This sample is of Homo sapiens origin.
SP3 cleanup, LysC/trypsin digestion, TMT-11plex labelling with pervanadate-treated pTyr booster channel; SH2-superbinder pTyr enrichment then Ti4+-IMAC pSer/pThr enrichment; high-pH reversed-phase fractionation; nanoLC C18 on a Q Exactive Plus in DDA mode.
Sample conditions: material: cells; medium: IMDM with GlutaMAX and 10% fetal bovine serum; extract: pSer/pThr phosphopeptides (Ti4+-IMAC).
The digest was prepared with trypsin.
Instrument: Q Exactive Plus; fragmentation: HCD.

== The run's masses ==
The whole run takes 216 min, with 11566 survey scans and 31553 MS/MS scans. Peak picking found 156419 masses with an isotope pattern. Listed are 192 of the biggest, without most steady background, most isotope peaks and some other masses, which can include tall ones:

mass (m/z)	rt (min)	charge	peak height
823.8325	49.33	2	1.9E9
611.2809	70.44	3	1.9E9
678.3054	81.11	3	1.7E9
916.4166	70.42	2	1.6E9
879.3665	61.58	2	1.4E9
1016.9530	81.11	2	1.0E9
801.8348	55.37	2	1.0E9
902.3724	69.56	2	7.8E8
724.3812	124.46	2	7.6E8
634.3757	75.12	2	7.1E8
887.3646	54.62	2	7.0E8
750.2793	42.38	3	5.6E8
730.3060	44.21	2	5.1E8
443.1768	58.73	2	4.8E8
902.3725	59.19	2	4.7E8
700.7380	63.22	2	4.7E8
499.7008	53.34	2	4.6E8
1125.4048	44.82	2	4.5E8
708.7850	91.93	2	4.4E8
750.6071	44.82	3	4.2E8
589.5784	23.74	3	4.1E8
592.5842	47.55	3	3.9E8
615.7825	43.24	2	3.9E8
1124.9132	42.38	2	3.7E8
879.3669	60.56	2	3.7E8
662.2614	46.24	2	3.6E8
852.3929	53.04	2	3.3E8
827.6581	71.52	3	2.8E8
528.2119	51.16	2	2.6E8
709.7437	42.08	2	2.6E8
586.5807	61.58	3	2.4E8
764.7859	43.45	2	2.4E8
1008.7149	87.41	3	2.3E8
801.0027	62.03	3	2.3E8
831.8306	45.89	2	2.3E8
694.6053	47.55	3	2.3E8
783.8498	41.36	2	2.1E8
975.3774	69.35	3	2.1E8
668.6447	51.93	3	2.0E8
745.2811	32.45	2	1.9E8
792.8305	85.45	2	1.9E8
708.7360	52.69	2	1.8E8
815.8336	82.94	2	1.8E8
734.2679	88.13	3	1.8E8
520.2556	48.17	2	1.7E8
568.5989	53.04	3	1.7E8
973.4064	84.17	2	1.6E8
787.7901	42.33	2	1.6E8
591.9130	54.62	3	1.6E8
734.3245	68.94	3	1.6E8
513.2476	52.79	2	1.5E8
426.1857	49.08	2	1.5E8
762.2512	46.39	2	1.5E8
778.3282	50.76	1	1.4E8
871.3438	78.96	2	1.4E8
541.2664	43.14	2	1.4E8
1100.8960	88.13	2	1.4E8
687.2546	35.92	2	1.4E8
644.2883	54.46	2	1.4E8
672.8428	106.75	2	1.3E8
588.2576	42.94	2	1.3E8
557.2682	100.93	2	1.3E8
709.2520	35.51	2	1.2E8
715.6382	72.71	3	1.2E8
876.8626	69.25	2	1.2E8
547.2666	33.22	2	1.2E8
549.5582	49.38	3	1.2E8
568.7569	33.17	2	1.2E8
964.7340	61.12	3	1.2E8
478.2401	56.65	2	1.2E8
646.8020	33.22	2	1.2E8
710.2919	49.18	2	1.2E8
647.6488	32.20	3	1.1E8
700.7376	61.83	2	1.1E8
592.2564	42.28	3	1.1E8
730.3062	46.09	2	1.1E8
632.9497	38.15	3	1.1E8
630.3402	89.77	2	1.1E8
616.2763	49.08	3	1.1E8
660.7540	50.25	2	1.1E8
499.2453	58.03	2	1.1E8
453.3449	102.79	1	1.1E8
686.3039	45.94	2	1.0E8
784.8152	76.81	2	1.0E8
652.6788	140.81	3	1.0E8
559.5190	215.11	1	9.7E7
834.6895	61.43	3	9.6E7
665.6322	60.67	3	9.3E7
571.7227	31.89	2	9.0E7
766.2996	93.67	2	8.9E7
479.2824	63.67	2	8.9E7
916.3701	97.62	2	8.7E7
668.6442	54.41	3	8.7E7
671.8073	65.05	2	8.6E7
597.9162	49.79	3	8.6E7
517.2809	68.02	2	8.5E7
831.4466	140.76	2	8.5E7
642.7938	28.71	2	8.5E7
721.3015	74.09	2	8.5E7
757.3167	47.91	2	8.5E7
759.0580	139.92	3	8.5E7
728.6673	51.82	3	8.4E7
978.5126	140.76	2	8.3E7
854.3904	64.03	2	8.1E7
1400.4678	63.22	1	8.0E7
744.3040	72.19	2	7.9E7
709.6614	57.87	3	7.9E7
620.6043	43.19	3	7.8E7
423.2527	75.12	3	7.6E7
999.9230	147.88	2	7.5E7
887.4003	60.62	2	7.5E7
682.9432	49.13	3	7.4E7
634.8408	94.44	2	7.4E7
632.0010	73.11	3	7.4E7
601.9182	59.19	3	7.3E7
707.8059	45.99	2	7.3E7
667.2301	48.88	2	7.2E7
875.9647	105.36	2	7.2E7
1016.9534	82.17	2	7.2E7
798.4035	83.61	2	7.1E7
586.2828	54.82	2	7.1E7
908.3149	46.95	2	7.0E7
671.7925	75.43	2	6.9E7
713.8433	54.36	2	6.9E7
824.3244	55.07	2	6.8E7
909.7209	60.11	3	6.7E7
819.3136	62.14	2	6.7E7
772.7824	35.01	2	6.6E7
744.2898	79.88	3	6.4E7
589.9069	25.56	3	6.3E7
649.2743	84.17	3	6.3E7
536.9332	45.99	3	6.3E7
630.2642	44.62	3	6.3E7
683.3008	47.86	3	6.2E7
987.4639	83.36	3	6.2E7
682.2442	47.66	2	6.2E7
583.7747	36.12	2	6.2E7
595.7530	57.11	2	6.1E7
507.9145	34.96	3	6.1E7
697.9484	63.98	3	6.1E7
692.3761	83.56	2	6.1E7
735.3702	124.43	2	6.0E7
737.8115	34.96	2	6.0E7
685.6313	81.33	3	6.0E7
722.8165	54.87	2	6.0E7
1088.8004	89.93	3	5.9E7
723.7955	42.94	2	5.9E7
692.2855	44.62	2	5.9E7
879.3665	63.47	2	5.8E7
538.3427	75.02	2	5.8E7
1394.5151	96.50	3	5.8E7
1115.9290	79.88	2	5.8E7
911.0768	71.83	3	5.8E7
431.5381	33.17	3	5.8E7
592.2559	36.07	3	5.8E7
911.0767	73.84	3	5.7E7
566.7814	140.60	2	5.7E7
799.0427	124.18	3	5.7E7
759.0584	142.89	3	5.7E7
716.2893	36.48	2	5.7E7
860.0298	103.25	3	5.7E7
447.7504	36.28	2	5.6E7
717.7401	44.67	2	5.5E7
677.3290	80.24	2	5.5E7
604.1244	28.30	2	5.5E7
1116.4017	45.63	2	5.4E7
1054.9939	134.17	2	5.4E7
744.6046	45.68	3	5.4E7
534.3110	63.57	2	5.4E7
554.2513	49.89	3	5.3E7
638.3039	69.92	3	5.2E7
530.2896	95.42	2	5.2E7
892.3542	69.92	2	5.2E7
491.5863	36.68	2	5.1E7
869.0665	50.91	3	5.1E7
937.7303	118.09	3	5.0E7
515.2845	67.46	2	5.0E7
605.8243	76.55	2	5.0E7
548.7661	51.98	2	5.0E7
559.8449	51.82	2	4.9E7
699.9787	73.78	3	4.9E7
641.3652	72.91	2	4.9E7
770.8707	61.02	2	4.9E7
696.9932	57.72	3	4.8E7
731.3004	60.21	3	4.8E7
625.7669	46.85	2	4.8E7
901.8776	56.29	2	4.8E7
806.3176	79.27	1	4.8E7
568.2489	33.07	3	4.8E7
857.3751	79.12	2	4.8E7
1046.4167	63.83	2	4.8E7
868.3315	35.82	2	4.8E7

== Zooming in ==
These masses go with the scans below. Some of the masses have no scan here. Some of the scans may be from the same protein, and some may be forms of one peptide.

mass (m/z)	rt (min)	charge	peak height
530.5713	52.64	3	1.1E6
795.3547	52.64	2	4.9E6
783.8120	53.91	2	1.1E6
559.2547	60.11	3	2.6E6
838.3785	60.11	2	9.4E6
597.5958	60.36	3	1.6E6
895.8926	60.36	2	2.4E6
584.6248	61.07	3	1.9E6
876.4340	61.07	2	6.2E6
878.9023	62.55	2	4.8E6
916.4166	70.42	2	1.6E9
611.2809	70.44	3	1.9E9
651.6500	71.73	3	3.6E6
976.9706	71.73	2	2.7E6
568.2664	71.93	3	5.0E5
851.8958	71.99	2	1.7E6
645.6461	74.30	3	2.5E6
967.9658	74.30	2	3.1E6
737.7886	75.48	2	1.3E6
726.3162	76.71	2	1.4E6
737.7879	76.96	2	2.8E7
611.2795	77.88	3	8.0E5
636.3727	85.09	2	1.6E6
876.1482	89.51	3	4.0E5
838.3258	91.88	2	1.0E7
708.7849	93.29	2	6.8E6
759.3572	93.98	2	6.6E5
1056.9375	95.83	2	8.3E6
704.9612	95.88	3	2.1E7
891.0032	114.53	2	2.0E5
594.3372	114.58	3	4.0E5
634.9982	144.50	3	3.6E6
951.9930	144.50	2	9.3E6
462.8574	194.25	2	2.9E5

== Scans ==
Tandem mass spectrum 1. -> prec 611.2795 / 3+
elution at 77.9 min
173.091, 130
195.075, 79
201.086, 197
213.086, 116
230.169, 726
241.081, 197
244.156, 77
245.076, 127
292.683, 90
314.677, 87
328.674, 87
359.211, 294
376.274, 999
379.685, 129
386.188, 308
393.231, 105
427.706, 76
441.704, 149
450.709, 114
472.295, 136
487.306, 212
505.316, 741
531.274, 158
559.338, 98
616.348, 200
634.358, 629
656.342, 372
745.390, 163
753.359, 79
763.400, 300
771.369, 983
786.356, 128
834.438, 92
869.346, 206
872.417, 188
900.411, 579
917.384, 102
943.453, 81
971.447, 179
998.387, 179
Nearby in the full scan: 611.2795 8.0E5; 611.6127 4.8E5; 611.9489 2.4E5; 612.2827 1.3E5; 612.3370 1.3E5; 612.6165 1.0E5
Peaks accounted for:
376.274 → y1 +K[TMT6plex]
505.316 → y2 +E
634.358 → y3 +E
763.400 → y4 +E
834.438 → y5 +A
359.211 → b1 +[TMT6plex]-E
472.295 → b2 +I
869.346 → b5 +S[Phospho]DD
998.387 → b6 +E
487.306 → y2-H2O
244.156 → y2-H2O++
616.348 → y3-H2O
745.390 → y4-H2O
656.342 → b4-H3PO4
771.369 → b5-H3PO4
900.411 → b6-H3PO4
971.447 → b7-H3PO4
173.091 → internal-EA-CO
201.086 → internal-EA
245.076 → internal-DE
230.169 → intact tag
Assignment: [TMT6plex]-EIS[Phospho]DDEAEEEK[TMT6plex]
Estimated confidence: confident, 99%
Source protein: Heat shock protein HSP 90-beta (HSP90AB1, P08238) (or a close relative)

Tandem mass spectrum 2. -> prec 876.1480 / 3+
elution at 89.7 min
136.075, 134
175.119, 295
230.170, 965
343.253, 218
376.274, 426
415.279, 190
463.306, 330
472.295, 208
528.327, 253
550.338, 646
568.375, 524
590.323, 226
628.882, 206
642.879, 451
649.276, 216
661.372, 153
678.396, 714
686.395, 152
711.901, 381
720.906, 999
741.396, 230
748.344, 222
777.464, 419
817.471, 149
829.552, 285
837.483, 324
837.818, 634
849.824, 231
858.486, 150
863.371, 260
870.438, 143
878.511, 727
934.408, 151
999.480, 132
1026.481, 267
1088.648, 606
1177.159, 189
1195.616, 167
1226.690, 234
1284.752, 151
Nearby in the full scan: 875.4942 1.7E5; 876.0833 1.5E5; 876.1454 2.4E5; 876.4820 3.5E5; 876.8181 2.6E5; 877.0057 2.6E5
Peaks accounted for:
376.274 → y1 +K[TMT6plex]
463.306 → y2 +S
550.338 → y3 +S
678.396 → y4 +Q
777.464 → y5 +V
878.511 → y6 +T
1088.648 → y8 +PI
343.253 → b1 +[TMT6plex]-L
472.295 → b2 +E
829.552 → b3 +K[TMT6plex]
415.279 → b3++
528.327 → b5++ +PE
1284.752 → b7 +TQ
642.879 → b7++
686.395 → b8++ +S
661.372 → y4-NH3
720.906 → b9-H3PO4++
230.170 → intact tag
Assignment: [TMT6plex]-LEK[TMT6plex]PETQSS[Phospho]PITVQSSK[TMT6plex]
Estimated confidence: confident, 98%
Source protein: Integrator complex subunit 12 (INTS12, Q96CB8)

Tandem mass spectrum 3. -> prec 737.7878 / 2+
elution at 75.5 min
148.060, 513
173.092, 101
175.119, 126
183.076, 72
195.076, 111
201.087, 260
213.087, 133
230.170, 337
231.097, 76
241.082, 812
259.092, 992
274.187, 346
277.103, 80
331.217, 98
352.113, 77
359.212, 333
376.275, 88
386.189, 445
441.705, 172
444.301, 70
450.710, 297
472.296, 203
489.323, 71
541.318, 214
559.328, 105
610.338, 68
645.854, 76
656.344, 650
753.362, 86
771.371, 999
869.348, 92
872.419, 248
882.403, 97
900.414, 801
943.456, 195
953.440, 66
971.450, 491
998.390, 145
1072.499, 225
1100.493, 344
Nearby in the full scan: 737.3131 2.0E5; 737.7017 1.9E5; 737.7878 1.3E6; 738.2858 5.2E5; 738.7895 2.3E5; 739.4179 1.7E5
Relative to scan 1, the neutral mass is about 357.26 Da lighter. Shared peaks include that scan's b1, b2, b5 and b6. Moved by the same mass: scan 1's y2 to 148.060 (y1 here), y3 to 277.103 (y2 here).
Peaks accounted for:
148.060 → y1 +E
277.103 → y2 +E
359.212 → b1 +[TMT6plex]-E
472.296 → b2 +I
869.348 → b5 +S[Phospho]DD
998.390 → b6 +E
259.092 → y2-H2O
541.318 → b3-H3PO4
656.344 → b4-H3PO4
771.371 → b5-H3PO4
900.414 → b6-H3PO4
971.450 → b7-H3PO4
1100.493 → b8-H3PO4
331.217 → a1
444.301 → a2
173.092 → internal-EA-CO
183.076 → internal-EA-H2O
201.087 → internal-EA
230.170 → intact tag
Assignment: [TMT6plex]-EIS[Phospho]DDEAEEE
Estimated confidence: confident, 99%
Source protein: Heat shock protein HSP 90-beta (HSP90AB1, P08238) (or a close relative)

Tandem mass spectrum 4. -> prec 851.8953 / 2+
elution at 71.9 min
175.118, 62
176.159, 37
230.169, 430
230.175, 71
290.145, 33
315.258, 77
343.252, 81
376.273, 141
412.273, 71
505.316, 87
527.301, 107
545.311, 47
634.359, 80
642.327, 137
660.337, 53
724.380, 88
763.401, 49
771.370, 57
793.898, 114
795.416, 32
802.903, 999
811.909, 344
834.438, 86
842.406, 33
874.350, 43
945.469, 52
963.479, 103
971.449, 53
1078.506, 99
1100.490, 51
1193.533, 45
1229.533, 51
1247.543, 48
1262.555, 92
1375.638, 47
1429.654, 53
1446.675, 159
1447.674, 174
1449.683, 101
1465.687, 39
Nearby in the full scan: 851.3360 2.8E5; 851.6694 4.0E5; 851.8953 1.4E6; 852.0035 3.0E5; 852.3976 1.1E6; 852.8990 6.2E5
Relative to scan 1, the neutral mass is about 129.04 Da lighter. Shared peaks include scan 1's y1, y2, y3, y4 and y5. Shifted by that mass: that scan's b2 to 343.252 (b1 here).
Peaks accounted for:
376.273 → y1 +K[TMT6plex]
505.316 → y2 +E
634.359 → y3 +E
763.401 → y4 +E
834.438 → y5 +A
963.479 → y6 +E
1078.506 → y7 +D
1193.533 → y8 +D
343.252 → b1 +[TMT6plex]-I
945.469 → y6-H2O
1262.555 → y9-H3PO4
412.273 → b2-H3PO4
527.301 → b3-H3PO4
642.327 → b4-H3PO4
771.370 → b5-H3PO4
842.406 → b6-H3PO4
971.449 → b7-H3PO4
1100.490 → b8-H3PO4
1229.533 → b9-H3PO4
315.258 → a1
802.903 → prec-H3PO4++
230.169 → intact tag
Assignment: [TMT6plex]-IS[Phospho]DDEAEEEK[TMT6plex]
Estimated confidence: confident, 99%
Source protein: Heat shock protein HSP 90-beta (HSP90AB1, P08238) (or a close relative)

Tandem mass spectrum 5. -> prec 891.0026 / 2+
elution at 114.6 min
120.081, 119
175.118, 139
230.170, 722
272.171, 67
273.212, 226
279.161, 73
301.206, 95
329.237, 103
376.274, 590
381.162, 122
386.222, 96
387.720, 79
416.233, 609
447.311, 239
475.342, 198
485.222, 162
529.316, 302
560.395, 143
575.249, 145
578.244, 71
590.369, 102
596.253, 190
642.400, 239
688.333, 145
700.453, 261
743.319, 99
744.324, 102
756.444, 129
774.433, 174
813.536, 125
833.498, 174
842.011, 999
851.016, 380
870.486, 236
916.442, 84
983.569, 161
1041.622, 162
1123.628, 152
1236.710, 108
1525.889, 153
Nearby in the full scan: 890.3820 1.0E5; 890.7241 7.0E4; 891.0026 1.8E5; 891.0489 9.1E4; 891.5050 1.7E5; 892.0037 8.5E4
Peaks accounted for:
376.274 → y1 +K[TMT6plex]
447.311 → y2 +A
560.395 → y3 +I
301.206 → b1 +[TMT6plex]-A
416.233 → b2 +D
529.316 → b3 +L
642.400 → b4 +I
756.444 → b5 +N
870.486 → b6 +N
983.569 → b7 +L
700.453 → y5-H3PO4
813.536 → y6-H3PO4
1041.622 → y8-H3PO4
1123.628 → b9-H3PO4
1236.710 → b10-H3PO4
273.212 → a1
842.011 → prec-H3PO4++
230.170 → intact tag
Assignment: [TMT6plex]-ADLINNLGT[Phospho]IAK[TMT6plex]
Estimated confidence: confident, 99%
Source protein: Heat shock protein HSP 90-beta (HSP90AB1, P08238) (or a close relative)

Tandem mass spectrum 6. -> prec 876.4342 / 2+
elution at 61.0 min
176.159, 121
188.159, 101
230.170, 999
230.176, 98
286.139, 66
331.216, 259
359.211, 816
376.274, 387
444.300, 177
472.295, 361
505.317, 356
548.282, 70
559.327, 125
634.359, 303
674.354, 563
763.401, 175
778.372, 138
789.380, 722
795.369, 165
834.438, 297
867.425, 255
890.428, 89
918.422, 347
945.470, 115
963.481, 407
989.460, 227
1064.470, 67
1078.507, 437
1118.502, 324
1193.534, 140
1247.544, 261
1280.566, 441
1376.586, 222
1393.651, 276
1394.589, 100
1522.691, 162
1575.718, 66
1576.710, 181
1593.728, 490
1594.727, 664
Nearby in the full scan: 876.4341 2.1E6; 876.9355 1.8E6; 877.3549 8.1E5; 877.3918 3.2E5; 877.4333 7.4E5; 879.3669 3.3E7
Against scan 1, this peptide measures about 79.96 Da lighter. Shared peaks include scan 1's b1, b2, y1, y2, y3, y4 and y5. Moved by the same mass: scan 1's b5 to 789.380, b6 to 918.422.
Peaks accounted for:
376.274 → y1 +K[TMT6plex]
505.317 → y2 +E
634.359 → y3 +E
763.401 → y4 +E
834.438 → y5 +A
963.481 → y6 +E
1078.507 → y7 +D
1193.534 → y8 +D
1280.566 → y9 +S
1393.651 → y10 +I
359.211 → b1 +[TMT6plex]-E
472.295 → b2 +I
559.327 → b3 +S
674.354 → b4 +D
789.380 → b5 +D
918.422 → b6 +E
989.460 → b7 +A
1118.502 → b8 +E
1247.544 → b9 +E
1376.586 → b10 +E
945.470 → y6-H2O
331.216 → a1
444.300 → a2
890.428 → a6
867.425 → prec-H2O++
230.170 → intact tag
Assignment: [TMT6plex]-EISDDEAEEEK[TMT6plex]
Estimated confidence: confident, 99%
Source protein: Heat shock protein HSP 90-beta (HSP90AB1, P08238) (or a close relative)

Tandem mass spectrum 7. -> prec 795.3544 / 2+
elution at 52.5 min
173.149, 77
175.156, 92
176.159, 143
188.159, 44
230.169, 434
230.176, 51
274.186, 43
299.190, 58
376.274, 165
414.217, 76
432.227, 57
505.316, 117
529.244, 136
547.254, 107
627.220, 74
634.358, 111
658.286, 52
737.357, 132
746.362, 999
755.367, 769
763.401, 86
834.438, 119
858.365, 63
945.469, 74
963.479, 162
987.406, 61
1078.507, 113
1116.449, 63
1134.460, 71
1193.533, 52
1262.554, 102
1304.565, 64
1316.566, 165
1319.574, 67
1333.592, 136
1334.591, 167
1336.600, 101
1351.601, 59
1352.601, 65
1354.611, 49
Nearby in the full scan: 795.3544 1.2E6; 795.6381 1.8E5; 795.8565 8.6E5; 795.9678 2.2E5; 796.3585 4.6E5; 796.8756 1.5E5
Relative to scan 4, this peptide measures about 113.08 Da lighter. The peaks in common include that scan's y1, y2, y3, y4, y5, y6, y7 and y8.
Peaks accounted for:
376.274 → y1 +K[TMT6plex]
505.316 → y2 +E
634.358 → y3 +E
763.401 → y4 +E
834.438 → y5 +A
963.479 → y6 +E
1078.507 → y7 +D
1193.533 → y8 +D
627.220 → b3 +[TMT6plex]-S[Phospho]DD
945.469 → y6-H2O
414.217 → b2-H3PO4
529.244 → b3-H3PO4
658.286 → b4-H3PO4
858.365 → b6-H3PO4
987.406 → b7-H3PO4
1116.449 → b8-H3PO4
746.362 → prec-H3PO4++
230.169 → intact tag
Assignment: [TMT6plex]-S[Phospho]DDEAEEEK[TMT6plex]
Estimated confidence: confident, 99%
Source protein: Heat shock protein HSP 90-beta (HSP90AB1, P08238) (or a close relative)

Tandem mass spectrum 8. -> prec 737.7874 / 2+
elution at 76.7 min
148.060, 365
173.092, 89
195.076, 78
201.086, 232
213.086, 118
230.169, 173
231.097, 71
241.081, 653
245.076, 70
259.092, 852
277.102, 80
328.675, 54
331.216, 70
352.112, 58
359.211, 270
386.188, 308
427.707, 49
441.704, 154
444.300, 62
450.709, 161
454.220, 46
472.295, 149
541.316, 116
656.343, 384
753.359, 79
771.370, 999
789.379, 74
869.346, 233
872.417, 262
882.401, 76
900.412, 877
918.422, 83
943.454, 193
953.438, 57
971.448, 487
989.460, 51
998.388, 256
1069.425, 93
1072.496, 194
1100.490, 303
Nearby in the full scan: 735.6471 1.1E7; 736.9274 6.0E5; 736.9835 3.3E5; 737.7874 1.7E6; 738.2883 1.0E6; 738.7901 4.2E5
Same precursor as scan 3. Recurring here: scan 3's b1, b2, b5, b6, y1 and y2.
Peaks accounted for:
148.060 → y1 +E
277.102 → y2 +E
359.211 → b1 +[TMT6plex]-E
472.295 → b2 +I
869.346 → b5 +S[Phospho]DD
998.388 → b6 +E
1069.425 → b7 +A
259.092 → y2-H2O
541.316 → b3-H3PO4
656.343 → b4-H3PO4
771.370 → b5-H3PO4
900.412 → b6-H3PO4
971.448 → b7-H3PO4
1100.490 → b8-H3PO4
331.216 → a1
444.300 → a2
173.092 → internal-EA-CO
201.086 → internal-EA
245.076 → internal-DE
230.169 → intact tag
Assignment: [TMT6plex]-EIS[Phospho]DDEAEEE
Estimated confidence: confident, 99%
Source protein: Heat shock protein HSP 90-beta (HSP90AB1, P08238) (or a close relative)

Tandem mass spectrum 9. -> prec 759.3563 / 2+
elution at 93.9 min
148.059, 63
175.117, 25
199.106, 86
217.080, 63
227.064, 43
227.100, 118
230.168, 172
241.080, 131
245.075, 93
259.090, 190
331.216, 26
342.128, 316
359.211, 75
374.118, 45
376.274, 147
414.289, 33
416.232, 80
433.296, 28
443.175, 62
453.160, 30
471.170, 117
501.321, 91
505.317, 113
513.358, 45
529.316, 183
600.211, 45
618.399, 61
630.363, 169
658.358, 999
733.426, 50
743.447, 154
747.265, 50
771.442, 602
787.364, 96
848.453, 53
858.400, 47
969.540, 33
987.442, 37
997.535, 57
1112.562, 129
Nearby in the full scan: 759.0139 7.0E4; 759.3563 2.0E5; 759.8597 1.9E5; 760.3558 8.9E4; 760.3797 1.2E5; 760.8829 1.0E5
Peaks accounted for:
148.059 → y1 +E
747.265 → y6
359.211 → b1 +[TMT6plex]-E
416.232 → b2 +G
529.316 → b3 +L
658.358 → b4 +E
771.442 → b5 +L
997.535 → b7 +PE
1112.562 → b8 +D
259.090 → y2-H2O
331.216 → a1
501.321 → a3
630.363 → a4
743.447 → a5
969.540 → a7
199.106 → internal-PE-CO
217.080 → internal-ED-CO
227.064 → internal-ED-H2O
227.100 → internal-PE
245.075 → internal-ED
342.128 → internal-PED
374.118 → internal-EDE
471.170 → internal-PEDE
600.211 → internal-PEDEE
230.168 → intact tag
Assignment: [TMT6plex]-EGLELPEDEEE
Estimated confidence: confident, 99%
Source protein: Heat shock protein HSP 90-beta (HSP90AB1, P08238) (or a close relative)

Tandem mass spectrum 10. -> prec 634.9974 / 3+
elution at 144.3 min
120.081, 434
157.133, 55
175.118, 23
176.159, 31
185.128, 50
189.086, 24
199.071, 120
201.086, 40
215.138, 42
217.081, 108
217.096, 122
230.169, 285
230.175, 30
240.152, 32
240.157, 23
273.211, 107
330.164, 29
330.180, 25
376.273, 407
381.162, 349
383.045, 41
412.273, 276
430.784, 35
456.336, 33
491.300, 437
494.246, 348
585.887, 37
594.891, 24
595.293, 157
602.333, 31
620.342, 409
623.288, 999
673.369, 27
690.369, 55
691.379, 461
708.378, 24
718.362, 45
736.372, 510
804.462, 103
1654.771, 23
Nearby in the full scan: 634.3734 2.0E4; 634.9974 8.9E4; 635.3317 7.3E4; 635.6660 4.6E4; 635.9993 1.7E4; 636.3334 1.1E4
Peaks accounted for:
376.273 → y1 +K[TMT6plex]
491.300 → y2 +D
620.342 → y3 +E
691.379 → y4 +A
804.462 → y5 +L
381.162 → b1 +[TMT6plex]-C[Trioxidation]
494.246 → b2 +L
623.288 → b3 +E
736.372 → b4 +L
602.333 → y3-H2O
673.369 → y4-H2O
718.362 → b4-H2O
595.293 → a3
708.378 → a4
157.133 → internal-LA-CO
185.128 → internal-LA
189.086 → internal-SE-CO
199.071 → internal-SE-H2O
201.086 → internal-AE
217.081 → internal-SE
330.164 → internal-SEL
120.081 → imm F
230.169 → intact tag
Assignment: [TMT6plex]-C[Trioxidation]LELFSELAEDK[TMT6plex]
Estimated confidence: probable, 90%
Source protein: Heat shock protein HSP 90-beta (HSP90AB1, P08238)

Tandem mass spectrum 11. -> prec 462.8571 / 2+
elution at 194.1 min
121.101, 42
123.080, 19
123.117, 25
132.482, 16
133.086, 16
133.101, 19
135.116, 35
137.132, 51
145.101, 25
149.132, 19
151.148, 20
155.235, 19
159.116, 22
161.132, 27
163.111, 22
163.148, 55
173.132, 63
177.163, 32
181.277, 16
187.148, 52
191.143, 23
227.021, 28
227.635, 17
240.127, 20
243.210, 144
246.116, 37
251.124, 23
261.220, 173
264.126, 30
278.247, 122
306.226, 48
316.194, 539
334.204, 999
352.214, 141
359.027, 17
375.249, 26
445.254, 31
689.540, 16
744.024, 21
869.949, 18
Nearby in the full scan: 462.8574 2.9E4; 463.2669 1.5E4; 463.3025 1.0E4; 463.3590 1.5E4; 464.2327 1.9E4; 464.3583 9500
Peaks accounted for: no ion series assigned
Assignment: no confident match

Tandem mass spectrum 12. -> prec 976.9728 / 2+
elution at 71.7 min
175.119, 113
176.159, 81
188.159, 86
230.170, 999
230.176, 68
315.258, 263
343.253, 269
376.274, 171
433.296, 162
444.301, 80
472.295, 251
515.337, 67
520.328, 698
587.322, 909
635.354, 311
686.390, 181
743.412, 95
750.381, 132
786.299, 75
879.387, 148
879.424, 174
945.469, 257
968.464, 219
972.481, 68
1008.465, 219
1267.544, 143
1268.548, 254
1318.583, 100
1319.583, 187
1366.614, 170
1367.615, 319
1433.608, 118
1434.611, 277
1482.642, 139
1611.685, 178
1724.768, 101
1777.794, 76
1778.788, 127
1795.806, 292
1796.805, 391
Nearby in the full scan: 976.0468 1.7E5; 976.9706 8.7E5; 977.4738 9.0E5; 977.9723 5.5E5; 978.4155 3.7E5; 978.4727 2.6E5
Peaks accounted for:
376.274 → y1 +K[TMT6plex]
433.296 → y2 +G
520.328 → y3 +S
635.354 → y4 +D
750.381 → y5 +D
879.424 → y6 +E
1008.465 → y7 +E
1267.544 → y10 +GSD
1366.614 → y11 +V
343.253 → b1 +[TMT6plex]-I
472.295 → b2 +E
587.322 → b3 +D
686.390 → b4 +V
743.412 → b5 +G
945.469 → b7 +SD
1318.583 → b10 +EED
1433.608 → b11 +D
315.258 → a1
444.301 → a2
230.170 → intact tag
Assignment: [TMT6plex]-IEDVGSDEEDDSGK[TMT6plex]
Estimated confidence: confident, 99%
Source protein: Heat shock protein HSP 90-beta (HSP90AB1, P08238) (or a close relative)

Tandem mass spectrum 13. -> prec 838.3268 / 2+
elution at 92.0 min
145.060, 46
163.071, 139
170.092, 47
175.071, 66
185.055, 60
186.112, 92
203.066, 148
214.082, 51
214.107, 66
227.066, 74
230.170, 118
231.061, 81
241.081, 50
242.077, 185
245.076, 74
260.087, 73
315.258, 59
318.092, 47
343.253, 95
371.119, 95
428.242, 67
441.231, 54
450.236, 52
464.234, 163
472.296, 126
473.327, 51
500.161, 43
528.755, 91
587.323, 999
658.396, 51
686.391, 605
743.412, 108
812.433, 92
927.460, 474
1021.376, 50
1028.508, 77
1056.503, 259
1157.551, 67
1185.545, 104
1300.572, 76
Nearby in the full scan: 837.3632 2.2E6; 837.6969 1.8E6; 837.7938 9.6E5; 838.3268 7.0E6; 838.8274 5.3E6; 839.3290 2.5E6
Against scan 12, this peptide measures about 277.29 Da lighter. Shared peaks include scan 12's b1, b2, b3, b4 and b5.
Peaks accounted for:
163.071 → y2 +SG
343.253 → b1 +[TMT6plex]-I
472.296 → b2 +E
587.323 → b3 +D
686.391 → b4 +V
743.412 → b5 +G
145.060 → y2-H2O
260.087 → y3-H2O
812.433 → b6-H3PO4
927.460 → b7-H3PO4
1056.503 → b8-H3PO4
1185.545 → b9-H3PO4
1300.572 → b10-H3PO4
315.258 → a1
658.396 → a4
175.071 → internal-DS-CO
185.055 → internal-DS-H2O
203.066 → internal-DS
227.066 → internal-ED-H2O
231.061 → internal-DD
245.076 → internal-ED
318.092 → internal-DDS
230.170 → intact tag
Assignment: [TMT6plex]-IEDVGS[Phospho]DEEDDSG
Estimated confidence: confident, 99%
Source protein: Heat shock protein HSP 90-beta (HSP90AB1, P08238) (or a close relative)

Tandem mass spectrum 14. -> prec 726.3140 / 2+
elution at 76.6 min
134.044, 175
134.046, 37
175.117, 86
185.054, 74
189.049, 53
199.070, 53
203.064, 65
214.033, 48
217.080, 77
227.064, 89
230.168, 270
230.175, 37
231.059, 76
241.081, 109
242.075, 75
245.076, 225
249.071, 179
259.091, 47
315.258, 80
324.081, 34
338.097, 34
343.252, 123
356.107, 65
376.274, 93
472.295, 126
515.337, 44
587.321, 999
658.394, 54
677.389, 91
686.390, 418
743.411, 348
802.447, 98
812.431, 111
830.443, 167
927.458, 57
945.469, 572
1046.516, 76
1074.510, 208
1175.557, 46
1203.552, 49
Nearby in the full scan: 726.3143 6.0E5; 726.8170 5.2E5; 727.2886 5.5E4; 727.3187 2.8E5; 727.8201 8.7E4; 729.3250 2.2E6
Relative to scan 12, the neutral mass is about 501.32 Da lighter. The peaks in common include that scan's b1, b2, b3, b4, b5 and b7. Moved by the same mass: scan 12's y5 to 249.071 (y2 here).
Peaks accounted for:
134.044 → y1 +D
249.071 → y2 +D
343.252 → b1 +[TMT6plex]-I
472.295 → b2 +E
587.321 → b3 +D
686.390 → b4 +V
743.411 → b5 +G
830.443 → b6 +S
945.469 → b7 +D
1074.510 → b8 +E
1203.552 → b9 +E
231.059 → y2-H2O
812.431 → b6-H2O
927.458 → b7-H2O
315.258 → a1
658.394 → a4
802.447 → a6
1046.516 → a8
1175.557 → a9
185.054 → internal-SD-H2O
203.064 → internal-SD
217.080 → internal-ED-CO
227.064 → internal-ED-H2O
241.081 → internal-EE-H2O
245.076 → internal-ED
259.091 → internal-EE
230.168 → intact tag
Assignment: [TMT6plex]-IEDVGSDEEDD
Estimated confidence: confident, 99%
Source protein: Heat shock protein HSP 90-beta (HSP90AB1, P08238) (or a close relative)

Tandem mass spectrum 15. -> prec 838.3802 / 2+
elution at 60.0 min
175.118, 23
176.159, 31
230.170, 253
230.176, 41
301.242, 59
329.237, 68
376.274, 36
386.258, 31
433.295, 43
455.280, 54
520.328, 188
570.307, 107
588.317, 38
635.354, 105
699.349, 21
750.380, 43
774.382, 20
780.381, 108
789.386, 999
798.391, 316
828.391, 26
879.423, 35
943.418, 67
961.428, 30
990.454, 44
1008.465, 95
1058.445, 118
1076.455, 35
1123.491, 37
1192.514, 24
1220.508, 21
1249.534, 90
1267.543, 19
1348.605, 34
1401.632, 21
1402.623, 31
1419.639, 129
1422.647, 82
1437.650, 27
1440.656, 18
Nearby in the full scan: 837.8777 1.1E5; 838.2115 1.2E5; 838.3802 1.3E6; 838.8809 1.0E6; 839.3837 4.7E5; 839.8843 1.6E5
Relative to scan 12, the neutral mass is about 277.19 Da lighter. Shared peaks include scan 12's y1, y2, y3, y4, y5, y6 and y7.
Peaks accounted for:
376.274 → y1 +K[TMT6plex]
433.295 → y2 +G
520.328 → y3 +S
635.354 → y4 +D
750.380 → y5 +D
879.423 → y6 +E
1008.465 → y7 +E
1123.491 → y8 +D
329.237 → b1 +[TMT6plex]-V
386.258 → b2 +G
990.454 → y7-H2O
1192.514 → y9-H3PO4
1249.534 → y10-H3PO4
455.280 → b3-H3PO4
570.307 → b4-H3PO4
699.349 → b5-H3PO4
828.391 → b6-H3PO4
943.418 → b7-H3PO4
1058.445 → b8-H3PO4
301.242 → a1
789.386 → prec-H3PO4++
230.170 → intact tag
Assignment: [TMT6plex]-VGS[Phospho]DEEDDSGK[TMT6plex]
Estimated confidence: confident, 99%
Source protein: Heat shock protein HSP 90-beta (HSP90AB1, P08238) (or a close relative)

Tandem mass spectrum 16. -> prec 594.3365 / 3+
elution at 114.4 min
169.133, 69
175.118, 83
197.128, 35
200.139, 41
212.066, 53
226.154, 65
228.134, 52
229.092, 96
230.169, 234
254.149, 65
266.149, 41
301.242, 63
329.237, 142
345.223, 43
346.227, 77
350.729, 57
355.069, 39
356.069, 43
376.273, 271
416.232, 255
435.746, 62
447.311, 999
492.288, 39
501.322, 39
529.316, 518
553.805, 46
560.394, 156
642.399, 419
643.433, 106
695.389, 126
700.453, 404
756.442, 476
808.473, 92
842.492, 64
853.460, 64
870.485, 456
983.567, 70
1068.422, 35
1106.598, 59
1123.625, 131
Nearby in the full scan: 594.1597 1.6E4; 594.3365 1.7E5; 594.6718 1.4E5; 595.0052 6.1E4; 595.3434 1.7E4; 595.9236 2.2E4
Same neutral mass as scan 5, in a different charge state and at about the same time. Recurring here: scan 5's b3, b4, b5, b6, b7, y1, y2 and y3.
Peaks accounted for:
376.273 → y1 +K[TMT6plex]
447.311 → y2 +A
560.394 → y3 +I
416.232 → b2 +[TMT6plex]-AD
529.316 → b3 +L
642.399 → b4 +I
756.442 → b5 +N
870.485 → b6 +N
983.567 → b7 +L
643.433 → y4-H3PO4
700.453 → y5-H3PO4
350.729 → y5-H3PO4++
853.460 → b6-NH3
1123.625 → b9-H3PO4
501.322 → a3
842.492 → a6
200.139 → internal-IN-CO
228.134 → internal-IN
229.092 → internal-NN
230.169 → intact tag
Assignment: [TMT6plex]-ADLINNLGT[Phospho]IAK[TMT6plex]
Estimated confidence: confident, 99%
Source protein: Heat shock protein HSP 90-beta (HSP90AB1, P08238) (or a close relative)

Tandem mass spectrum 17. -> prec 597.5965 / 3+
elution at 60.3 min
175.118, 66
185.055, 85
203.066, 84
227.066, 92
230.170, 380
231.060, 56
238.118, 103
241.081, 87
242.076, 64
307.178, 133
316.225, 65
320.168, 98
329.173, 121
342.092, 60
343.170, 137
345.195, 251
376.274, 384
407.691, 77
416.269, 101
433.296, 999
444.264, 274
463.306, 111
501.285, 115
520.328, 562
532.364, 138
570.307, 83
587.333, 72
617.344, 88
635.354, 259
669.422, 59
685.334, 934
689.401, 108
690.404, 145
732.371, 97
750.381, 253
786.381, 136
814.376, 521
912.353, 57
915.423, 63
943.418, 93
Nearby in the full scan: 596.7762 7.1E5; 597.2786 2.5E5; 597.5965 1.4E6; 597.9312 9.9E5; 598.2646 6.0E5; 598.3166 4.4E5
Relative to scan 15, the neutral mass is about 115.02 Da heavier. Shared peaks include that scan's y1, y2, y3, y4 and y5. Shifted by that mass: that scan's b1 to 444.264 (b2 here), b2 to 501.285 (b3 here).
Peaks accounted for:
376.274 → y1 +K[TMT6plex]
433.296 → y2 +G
520.328 → y3 +S
635.354 → y4 +D
750.381 → y5 +D
345.195 → b1 +[TMT6plex]-D
444.264 → b2 +V
501.285 → b3 +G
912.353 → b6 +S[Phospho]DE
617.344 → y4-H2O
732.371 → y5-H2O
570.307 → b4-H3PO4
685.334 → b5-H3PO4
814.376 → b6-H3PO4
943.418 → b7-H3PO4
416.269 → a2
185.055 → internal-DS-H2O
203.066 → internal-DS
231.060 → internal-DD
230.170 → intact tag
Assignment: [TMT6plex]-DVGS[Phospho]DEEDDSGK[TMT6plex]
Estimated confidence: confident, 99%
Source protein: Heat shock protein HSP 90-beta (HSP90AB1, P08238) (or a close relative)

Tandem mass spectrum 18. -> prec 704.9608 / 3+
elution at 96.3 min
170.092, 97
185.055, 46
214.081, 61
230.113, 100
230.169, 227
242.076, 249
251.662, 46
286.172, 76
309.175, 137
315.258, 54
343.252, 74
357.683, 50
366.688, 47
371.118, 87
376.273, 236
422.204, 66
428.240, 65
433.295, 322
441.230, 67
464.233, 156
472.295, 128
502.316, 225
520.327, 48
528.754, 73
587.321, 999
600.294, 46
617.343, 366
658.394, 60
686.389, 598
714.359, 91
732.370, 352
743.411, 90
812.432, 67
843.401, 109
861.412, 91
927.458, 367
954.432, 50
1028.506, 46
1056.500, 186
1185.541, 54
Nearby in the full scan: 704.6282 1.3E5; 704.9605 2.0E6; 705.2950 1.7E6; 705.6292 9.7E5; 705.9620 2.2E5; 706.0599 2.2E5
Against scan 12, the neutral mass is about 159.93 Da heavier. The peaks in common include scan 12's b1, b2, b3, b4, b5, y1 and y2.
Peaks accounted for:
376.273 → y1 +K[TMT6plex]
433.295 → y2 +G
600.294 → y3 +S[Phospho]
343.252 → b1 +[TMT6plex]-I
472.295 → b2 +E
587.321 → b3 +D
686.389 → b4 +V
743.411 → b5 +G
502.316 → y3-H3PO4
251.662 → y3-H3PO4++
617.343 → y4-H3PO4
309.175 → y4-H3PO4++
732.370 → y5-H3PO4
366.688 → y5-H3PO4++
861.412 → y6-H3PO4
812.432 → b6-H3PO4
927.458 → b7-H3PO4
1056.500 → b8-H3PO4
1185.541 → b9-H3PO4
315.258 → a1
658.394 → a4
230.169 → intact tag
Assignment: [TMT6plex]-IEDVGS[Phospho]DEEDDS[Phospho]GK[TMT6plex]
Estimated confidence: confident, 99%
Source protein: Heat shock protein HSP 90-beta (HSP90AB1, P08238) (or a close relative)

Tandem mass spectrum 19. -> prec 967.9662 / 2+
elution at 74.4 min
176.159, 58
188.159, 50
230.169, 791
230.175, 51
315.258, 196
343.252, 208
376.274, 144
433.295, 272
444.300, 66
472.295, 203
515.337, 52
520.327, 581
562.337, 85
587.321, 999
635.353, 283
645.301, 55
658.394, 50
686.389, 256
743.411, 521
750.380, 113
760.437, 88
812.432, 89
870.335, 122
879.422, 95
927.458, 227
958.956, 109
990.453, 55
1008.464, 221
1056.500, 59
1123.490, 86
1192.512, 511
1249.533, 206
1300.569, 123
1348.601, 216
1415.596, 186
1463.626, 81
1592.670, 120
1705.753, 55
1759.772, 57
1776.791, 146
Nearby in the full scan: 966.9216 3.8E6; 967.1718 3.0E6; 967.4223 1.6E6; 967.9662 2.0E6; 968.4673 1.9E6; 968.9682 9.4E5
Against scan 12, this peptide measures about 18.01 Da lighter. The peaks in common include scan 12's b5, y1, y2, y3, y4, y5, y6 and y7. Shifted by that mass: scan 12's b7 to 927.458, b10 to 1300.569, b11 to 1415.596, y10 to 1249.533, y11 to 1348.601.
Peaks accounted for:
376.274 → y1 +K[TMT6plex]
433.295 → y2 +G
520.327 → y3 +S
635.353 → y4 +D
750.380 → y5 +D
879.422 → y6 +E
1008.464 → y7 +E
1123.490 → y8 +D
1192.512 → y9 +S[Dehydrated]
1249.533 → y10 +G
1348.601 → y11 +V
1463.626 → y12 +D
1592.670 → y13 +E
343.252 → b1 +[TMT6plex]-I
472.295 → b2 +E
587.321 → b3 +D
686.389 → b4 +V
743.411 → b5 +G
812.432 → b6 +S[Dehydrated]
927.458 → b7 +D
1056.500 → b8 +E
1300.569 → b10 +ED
1415.596 → b11 +D
990.453 → y7-H2O
315.258 → a1
444.300 → a2
658.394 → a4
958.956 → prec-H2O++
230.169 → intact tag
Assignment: [TMT6plex]-IEDVGS[Dehydrated]DEEDDSGK[TMT6plex]
Estimated confidence: probable, 90%
Source protein: Heat shock protein HSP 90-beta (HSP90AB1, P08238) (or a close relative)

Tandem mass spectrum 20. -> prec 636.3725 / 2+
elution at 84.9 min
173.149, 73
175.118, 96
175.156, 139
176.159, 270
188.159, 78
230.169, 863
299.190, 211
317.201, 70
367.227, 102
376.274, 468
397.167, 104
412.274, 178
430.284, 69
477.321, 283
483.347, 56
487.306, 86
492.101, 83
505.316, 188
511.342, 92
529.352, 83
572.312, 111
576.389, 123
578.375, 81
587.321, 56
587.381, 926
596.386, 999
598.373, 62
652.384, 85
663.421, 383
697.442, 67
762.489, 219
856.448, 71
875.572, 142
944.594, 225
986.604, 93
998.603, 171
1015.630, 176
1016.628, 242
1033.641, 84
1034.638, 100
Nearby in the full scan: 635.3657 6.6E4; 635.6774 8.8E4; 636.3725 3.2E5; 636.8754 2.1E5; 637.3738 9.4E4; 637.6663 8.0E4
Peaks accounted for:
376.274 → y1 +K[TMT6plex]
477.321 → y2 +T
576.389 → y3 +V
663.421 → y4 +S
762.489 → y5 +V
875.572 → y6 +L
397.167 → b1 +[TMT6plex]-S[Phospho]
412.274 → b2-H3PO4
511.342 → b3-H3PO4
598.373 → b4-H3PO4
697.442 → b5-H3PO4
587.381 → prec-H3PO4++
230.169 → intact tag
Assignment: [TMT6plex]-S[Phospho]LVSVTK[TMT6plex]
Estimated confidence: confident, 99%
Source protein: Heat shock protein HSP 90-beta (HSP90AB1, P08238) (or a close relative)

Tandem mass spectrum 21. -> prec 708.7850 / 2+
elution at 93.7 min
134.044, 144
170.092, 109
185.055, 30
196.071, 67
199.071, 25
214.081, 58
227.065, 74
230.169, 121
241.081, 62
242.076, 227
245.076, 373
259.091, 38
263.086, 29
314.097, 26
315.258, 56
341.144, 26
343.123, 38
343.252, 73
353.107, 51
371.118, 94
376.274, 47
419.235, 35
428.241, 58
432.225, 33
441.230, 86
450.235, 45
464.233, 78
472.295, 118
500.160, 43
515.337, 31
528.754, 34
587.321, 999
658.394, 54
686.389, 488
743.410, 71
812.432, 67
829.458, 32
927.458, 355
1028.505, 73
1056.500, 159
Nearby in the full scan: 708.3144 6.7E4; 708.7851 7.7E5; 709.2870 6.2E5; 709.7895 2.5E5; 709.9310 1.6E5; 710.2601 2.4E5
Relative to scan 13, this peptide measures about 259.08 Da lighter. The peaks in common include that scan's b1, b2, b3, b4 and b5.
Peaks accounted for:
134.044 → y1 +D
263.086 → y2 +E
343.252 → b1 +[TMT6plex]-I
472.295 → b2 +E
587.321 → b3 +D
686.389 → b4 +V
743.410 → b5 +G
245.076 → y2-H2O
812.432 → b6-H3PO4
927.458 → b7-H3PO4
1056.500 → b8-H3PO4
315.258 → a1
658.394 → a4
241.081 → internal-EE-H2O
259.091 → internal-EE
230.169 → intact tag
Assignment: [TMT6plex]-IEDVGS[Phospho]DEED
Estimated confidence: confident, 99%
Source protein: Heat shock protein HSP 90-beta (HSP90AB1, P08238) (or a close relative)

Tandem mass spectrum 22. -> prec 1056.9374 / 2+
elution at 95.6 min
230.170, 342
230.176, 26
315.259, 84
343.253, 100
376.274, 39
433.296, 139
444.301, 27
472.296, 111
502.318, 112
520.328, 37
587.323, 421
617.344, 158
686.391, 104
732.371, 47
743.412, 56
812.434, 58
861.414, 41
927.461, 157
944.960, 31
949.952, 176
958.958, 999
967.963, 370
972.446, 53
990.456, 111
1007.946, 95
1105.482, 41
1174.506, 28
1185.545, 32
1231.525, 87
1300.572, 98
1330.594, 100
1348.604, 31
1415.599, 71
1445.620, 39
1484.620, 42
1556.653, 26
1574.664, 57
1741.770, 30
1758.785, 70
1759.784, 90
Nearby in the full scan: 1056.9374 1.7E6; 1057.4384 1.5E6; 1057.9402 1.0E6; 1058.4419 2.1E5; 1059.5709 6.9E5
The same neutral mass as scan 18, in a different charge state. Recurring here: scan 18's b1, b2, b3, b4, b5, y1 and y2.
Peaks accounted for:
376.274 → y1 +K[TMT6plex]
433.296 → y2 +G
343.253 → b1 +[TMT6plex]-I
472.296 → b2 +E
587.323 → b3 +D
686.391 → b4 +V
743.412 → b5 +G
502.318 → y3-H3PO4
617.344 → y4-H3PO4
732.371 → y5-H3PO4
861.414 → y6-H3PO4
990.456 → y7-H3PO4
1105.482 → y8-H3PO4
812.434 → b6-H3PO4
927.461 → b7-H3PO4
1185.545 → b9-H3PO4
1300.572 → b10-H3PO4
1415.599 → b11-H3PO4
315.259 → a1
444.301 → a2
1007.946 → prec-H3PO4++
230.170 → intact tag
Assignment: [TMT6plex]-IEDVGS[Phospho]DEEDDS[Phospho]GK[TMT6plex]
Estimated confidence: confident, 99%
Source protein: Heat shock protein HSP 90-beta (HSP90AB1, P08238) (or a close relative)

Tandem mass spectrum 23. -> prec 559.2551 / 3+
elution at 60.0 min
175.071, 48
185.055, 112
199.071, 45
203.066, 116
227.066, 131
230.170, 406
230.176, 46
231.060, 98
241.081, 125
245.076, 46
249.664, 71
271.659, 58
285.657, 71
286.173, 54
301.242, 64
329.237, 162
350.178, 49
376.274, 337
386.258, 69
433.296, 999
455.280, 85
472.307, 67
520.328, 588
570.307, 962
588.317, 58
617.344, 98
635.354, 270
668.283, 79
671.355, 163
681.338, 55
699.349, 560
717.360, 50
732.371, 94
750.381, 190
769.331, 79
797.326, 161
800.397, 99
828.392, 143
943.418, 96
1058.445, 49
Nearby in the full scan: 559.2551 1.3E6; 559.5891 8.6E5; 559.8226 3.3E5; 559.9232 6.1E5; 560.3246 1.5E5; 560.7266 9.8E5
Same neutral mass as scan 15, at another charge and at about the same time. Recurring here: that scan's b1, b2, y1, y2, y3, y4 and y5.
Peaks accounted for:
376.274 → y1 +K[TMT6plex]
433.296 → y2 +G
520.328 → y3 +S
635.354 → y4 +D
750.381 → y5 +D
329.237 → b1 +[TMT6plex]-V
386.258 → b2 +G
668.283 → b4 +S[Phospho]D
797.326 → b5 +E
617.344 → y4-H2O
732.371 → y5-H2O
455.280 → b3-H3PO4
570.307 → b4-H3PO4
699.349 → b5-H3PO4
828.392 → b6-H3PO4
943.418 → b7-H3PO4
1058.445 → b8-H3PO4
301.242 → a1
769.331 → a5
175.071 → internal-DS-CO
185.055 → internal-DS-H2O
203.066 → internal-DS
227.066 → internal-DE-H2O
231.060 → internal-DD
245.076 → internal-DE
230.170 → intact tag
Assignment: [TMT6plex]-VGS[Phospho]DEEDDSGK[TMT6plex]
Estimated confidence: confident, 99%
Source protein: Heat shock protein HSP 90-beta (HSP90AB1, P08238) (or a close relative)

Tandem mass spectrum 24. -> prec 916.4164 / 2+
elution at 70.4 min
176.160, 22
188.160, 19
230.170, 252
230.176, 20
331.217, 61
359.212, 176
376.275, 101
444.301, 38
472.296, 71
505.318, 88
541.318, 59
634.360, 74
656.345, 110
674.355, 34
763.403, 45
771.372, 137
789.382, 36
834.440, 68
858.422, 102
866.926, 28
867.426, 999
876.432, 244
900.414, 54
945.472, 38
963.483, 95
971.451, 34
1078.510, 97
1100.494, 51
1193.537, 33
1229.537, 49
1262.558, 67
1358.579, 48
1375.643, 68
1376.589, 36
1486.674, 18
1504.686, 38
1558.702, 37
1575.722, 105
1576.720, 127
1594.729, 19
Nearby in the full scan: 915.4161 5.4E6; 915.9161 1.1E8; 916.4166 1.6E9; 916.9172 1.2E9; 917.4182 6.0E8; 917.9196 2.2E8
Same neutral mass as scan 1, at another charge, but 8 min earlier. Shared peaks include scan 1's b1, b2, y1, y2, y3, y4 and y5.
Peaks accounted for:
376.275 → y1 +K[TMT6plex]
505.318 → y2 +E
634.360 → y3 +E
763.403 → y4 +E
834.440 → y5 +A
963.483 → y6 +E
1078.510 → y7 +D
1193.537 → y8 +D
359.212 → b1 +[TMT6plex]-E
472.296 → b2 +I
945.472 → y6-H2O
1262.558 → y9-H3PO4
1375.643 → y10-H3PO4
541.318 → b3-H3PO4
656.345 → b4-H3PO4
771.372 → b5-H3PO4
900.414 → b6-H3PO4
971.451 → b7-H3PO4
1100.494 → b8-H3PO4
1229.537 → b9-H3PO4
1358.579 → b10-H3PO4
331.217 → a1
444.301 → a2
867.426 → prec-H3PO4++
230.170 → intact tag
Assignment: [TMT6plex]-EIS[Phospho]DDEAEEEK[TMT6plex]
Estimated confidence: confident, 99%
Source protein: Heat shock protein HSP 90-beta (HSP90AB1, P08238) (or a close relative)

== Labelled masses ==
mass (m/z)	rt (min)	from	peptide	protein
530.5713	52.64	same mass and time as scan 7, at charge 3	[TMT6plex]-S[Phospho]DDEAEEEK[TMT6plex]	HSP90AB1 (or a close relative)
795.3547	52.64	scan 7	[TMT6plex]-S[Phospho]DDEAEEEK[TMT6plex]	HSP90AB1 (or a close relative)
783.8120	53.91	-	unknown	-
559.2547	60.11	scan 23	[TMT6plex]-VGS[Phospho]DEEDDSGK[TMT6plex]	HSP90AB1 (or a close relative)
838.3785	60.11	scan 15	[TMT6plex]-VGS[Phospho]DEEDDSGK[TMT6plex]	HSP90AB1 (or a close relative)
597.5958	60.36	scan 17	[TMT6plex]-DVGS[Phospho]DEEDDSGK[TMT6plex]	HSP90AB1 (or a close relative)
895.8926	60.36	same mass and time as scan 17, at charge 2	[TMT6plex]-DVGS[Phospho]DEEDDSGK[TMT6plex]	HSP90AB1 (or a close relative)
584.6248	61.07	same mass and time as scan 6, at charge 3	[TMT6plex]-EISDDEAEEEK[TMT6plex]	HSP90AB1 (or a close relative)
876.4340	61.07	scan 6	[TMT6plex]-EISDDEAEEEK[TMT6plex]	HSP90AB1 (or a close relative)
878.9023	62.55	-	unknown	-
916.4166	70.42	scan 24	[TMT6plex]-EIS[Phospho]DDEAEEEK[TMT6plex]	HSP90AB1 (or a close relative)
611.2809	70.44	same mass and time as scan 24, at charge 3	[TMT6plex]-EIS[Phospho]DDEAEEEK[TMT6plex]	HSP90AB1 (or a close relative)
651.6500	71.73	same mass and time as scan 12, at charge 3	[TMT6plex]-IEDVGSDEEDDSGK[TMT6plex]	HSP90AB1 (or a close relative)
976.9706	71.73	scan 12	[TMT6plex]-IEDVGSDEEDDSGK[TMT6plex]	HSP90AB1 (or a close relative)
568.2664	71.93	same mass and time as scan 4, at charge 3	[TMT6plex]-IS[Phospho]DDEAEEEK[TMT6plex]	HSP90AB1 (or a close relative)
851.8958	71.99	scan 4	[TMT6plex]-IS[Phospho]DDEAEEEK[TMT6plex]	HSP90AB1 (or a close relative)
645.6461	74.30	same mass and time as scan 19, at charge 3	[TMT6plex]-IEDVGS[Dehydrated]DEEDDSGK[TMT6plex]	HSP90AB1 (or a close relative)
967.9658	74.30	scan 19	[TMT6plex]-IEDVGS[Dehydrated]DEEDDSGK[TMT6plex]	HSP90AB1 (or a close relative)
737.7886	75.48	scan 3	[TMT6plex]-EIS[Phospho]DDEAEEE	HSP90AB1 (or a close relative)
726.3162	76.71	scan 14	[TMT6plex]-IEDVGSDEEDD	HSP90AB1 (or a close relative)
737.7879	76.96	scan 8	[TMT6plex]-EIS[Phospho]DDEAEEE	HSP90AB1 (or a close relative)
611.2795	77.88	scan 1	[TMT6plex]-EIS[Phospho]DDEAEEEK[TMT6plex]	HSP90AB1 (or a close relative)
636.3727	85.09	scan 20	[TMT6plex]-S[Phospho]LVSVTK[TMT6plex]	HSP90AB1 (or a close relative)
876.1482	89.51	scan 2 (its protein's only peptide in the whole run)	[TMT6plex]-LEK[TMT6plex]PETQSS[Phospho]PITVQSSK[TMT6plex]	INTS12 (rests on one peptide)
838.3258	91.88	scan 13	[TMT6plex]-IEDVGS[Phospho]DEEDDSG	HSP90AB1 (or a close relative)
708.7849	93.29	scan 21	[TMT6plex]-IEDVGS[Phospho]DEED	HSP90AB1 (or a close relative)
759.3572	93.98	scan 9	[TMT6plex]-EGLELPEDEEE	HSP90AB1 (or a close relative)
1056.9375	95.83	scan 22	[TMT6plex]-IEDVGS[Phospho]DEEDDS[Phospho]GK[TMT6plex]	HSP90AB1 (or a close relative)
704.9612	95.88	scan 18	[TMT6plex]-IEDVGS[Phospho]DEEDDS[Phospho]GK[TMT6plex]	HSP90AB1 (or a close relative)
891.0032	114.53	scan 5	[TMT6plex]-ADLINNLGT[Phospho]IAK[TMT6plex]	HSP90AB1 (or a close relative)
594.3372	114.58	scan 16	[TMT6plex]-ADLINNLGT[Phospho]IAK[TMT6plex]	HSP90AB1 (or a close relative)
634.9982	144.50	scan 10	[TMT6plex]-C[Trioxidation]LELFSELAEDK[TMT6plex]	HSP90AB1
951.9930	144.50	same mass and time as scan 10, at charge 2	[TMT6plex]-C[Trioxidation]LELFSELAEDK[TMT6plex]	HSP90AB1
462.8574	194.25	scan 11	unknown	-

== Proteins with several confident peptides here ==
- Scans 1, 3, 4, 5, 6, 7, 8, 9, 10, 12, 13, 14, 15, 16, 17, 18, 19, 20, 21, 22, 23 and 24: 14 peptides of Heat shock protein HSP 90-beta (HSP90AB1, P08238). These scans cover residues 96-107, 224-234, 250-263, 412-423 and 532-549 of its 724 residues. 13 of the peptides could also come from a close relative.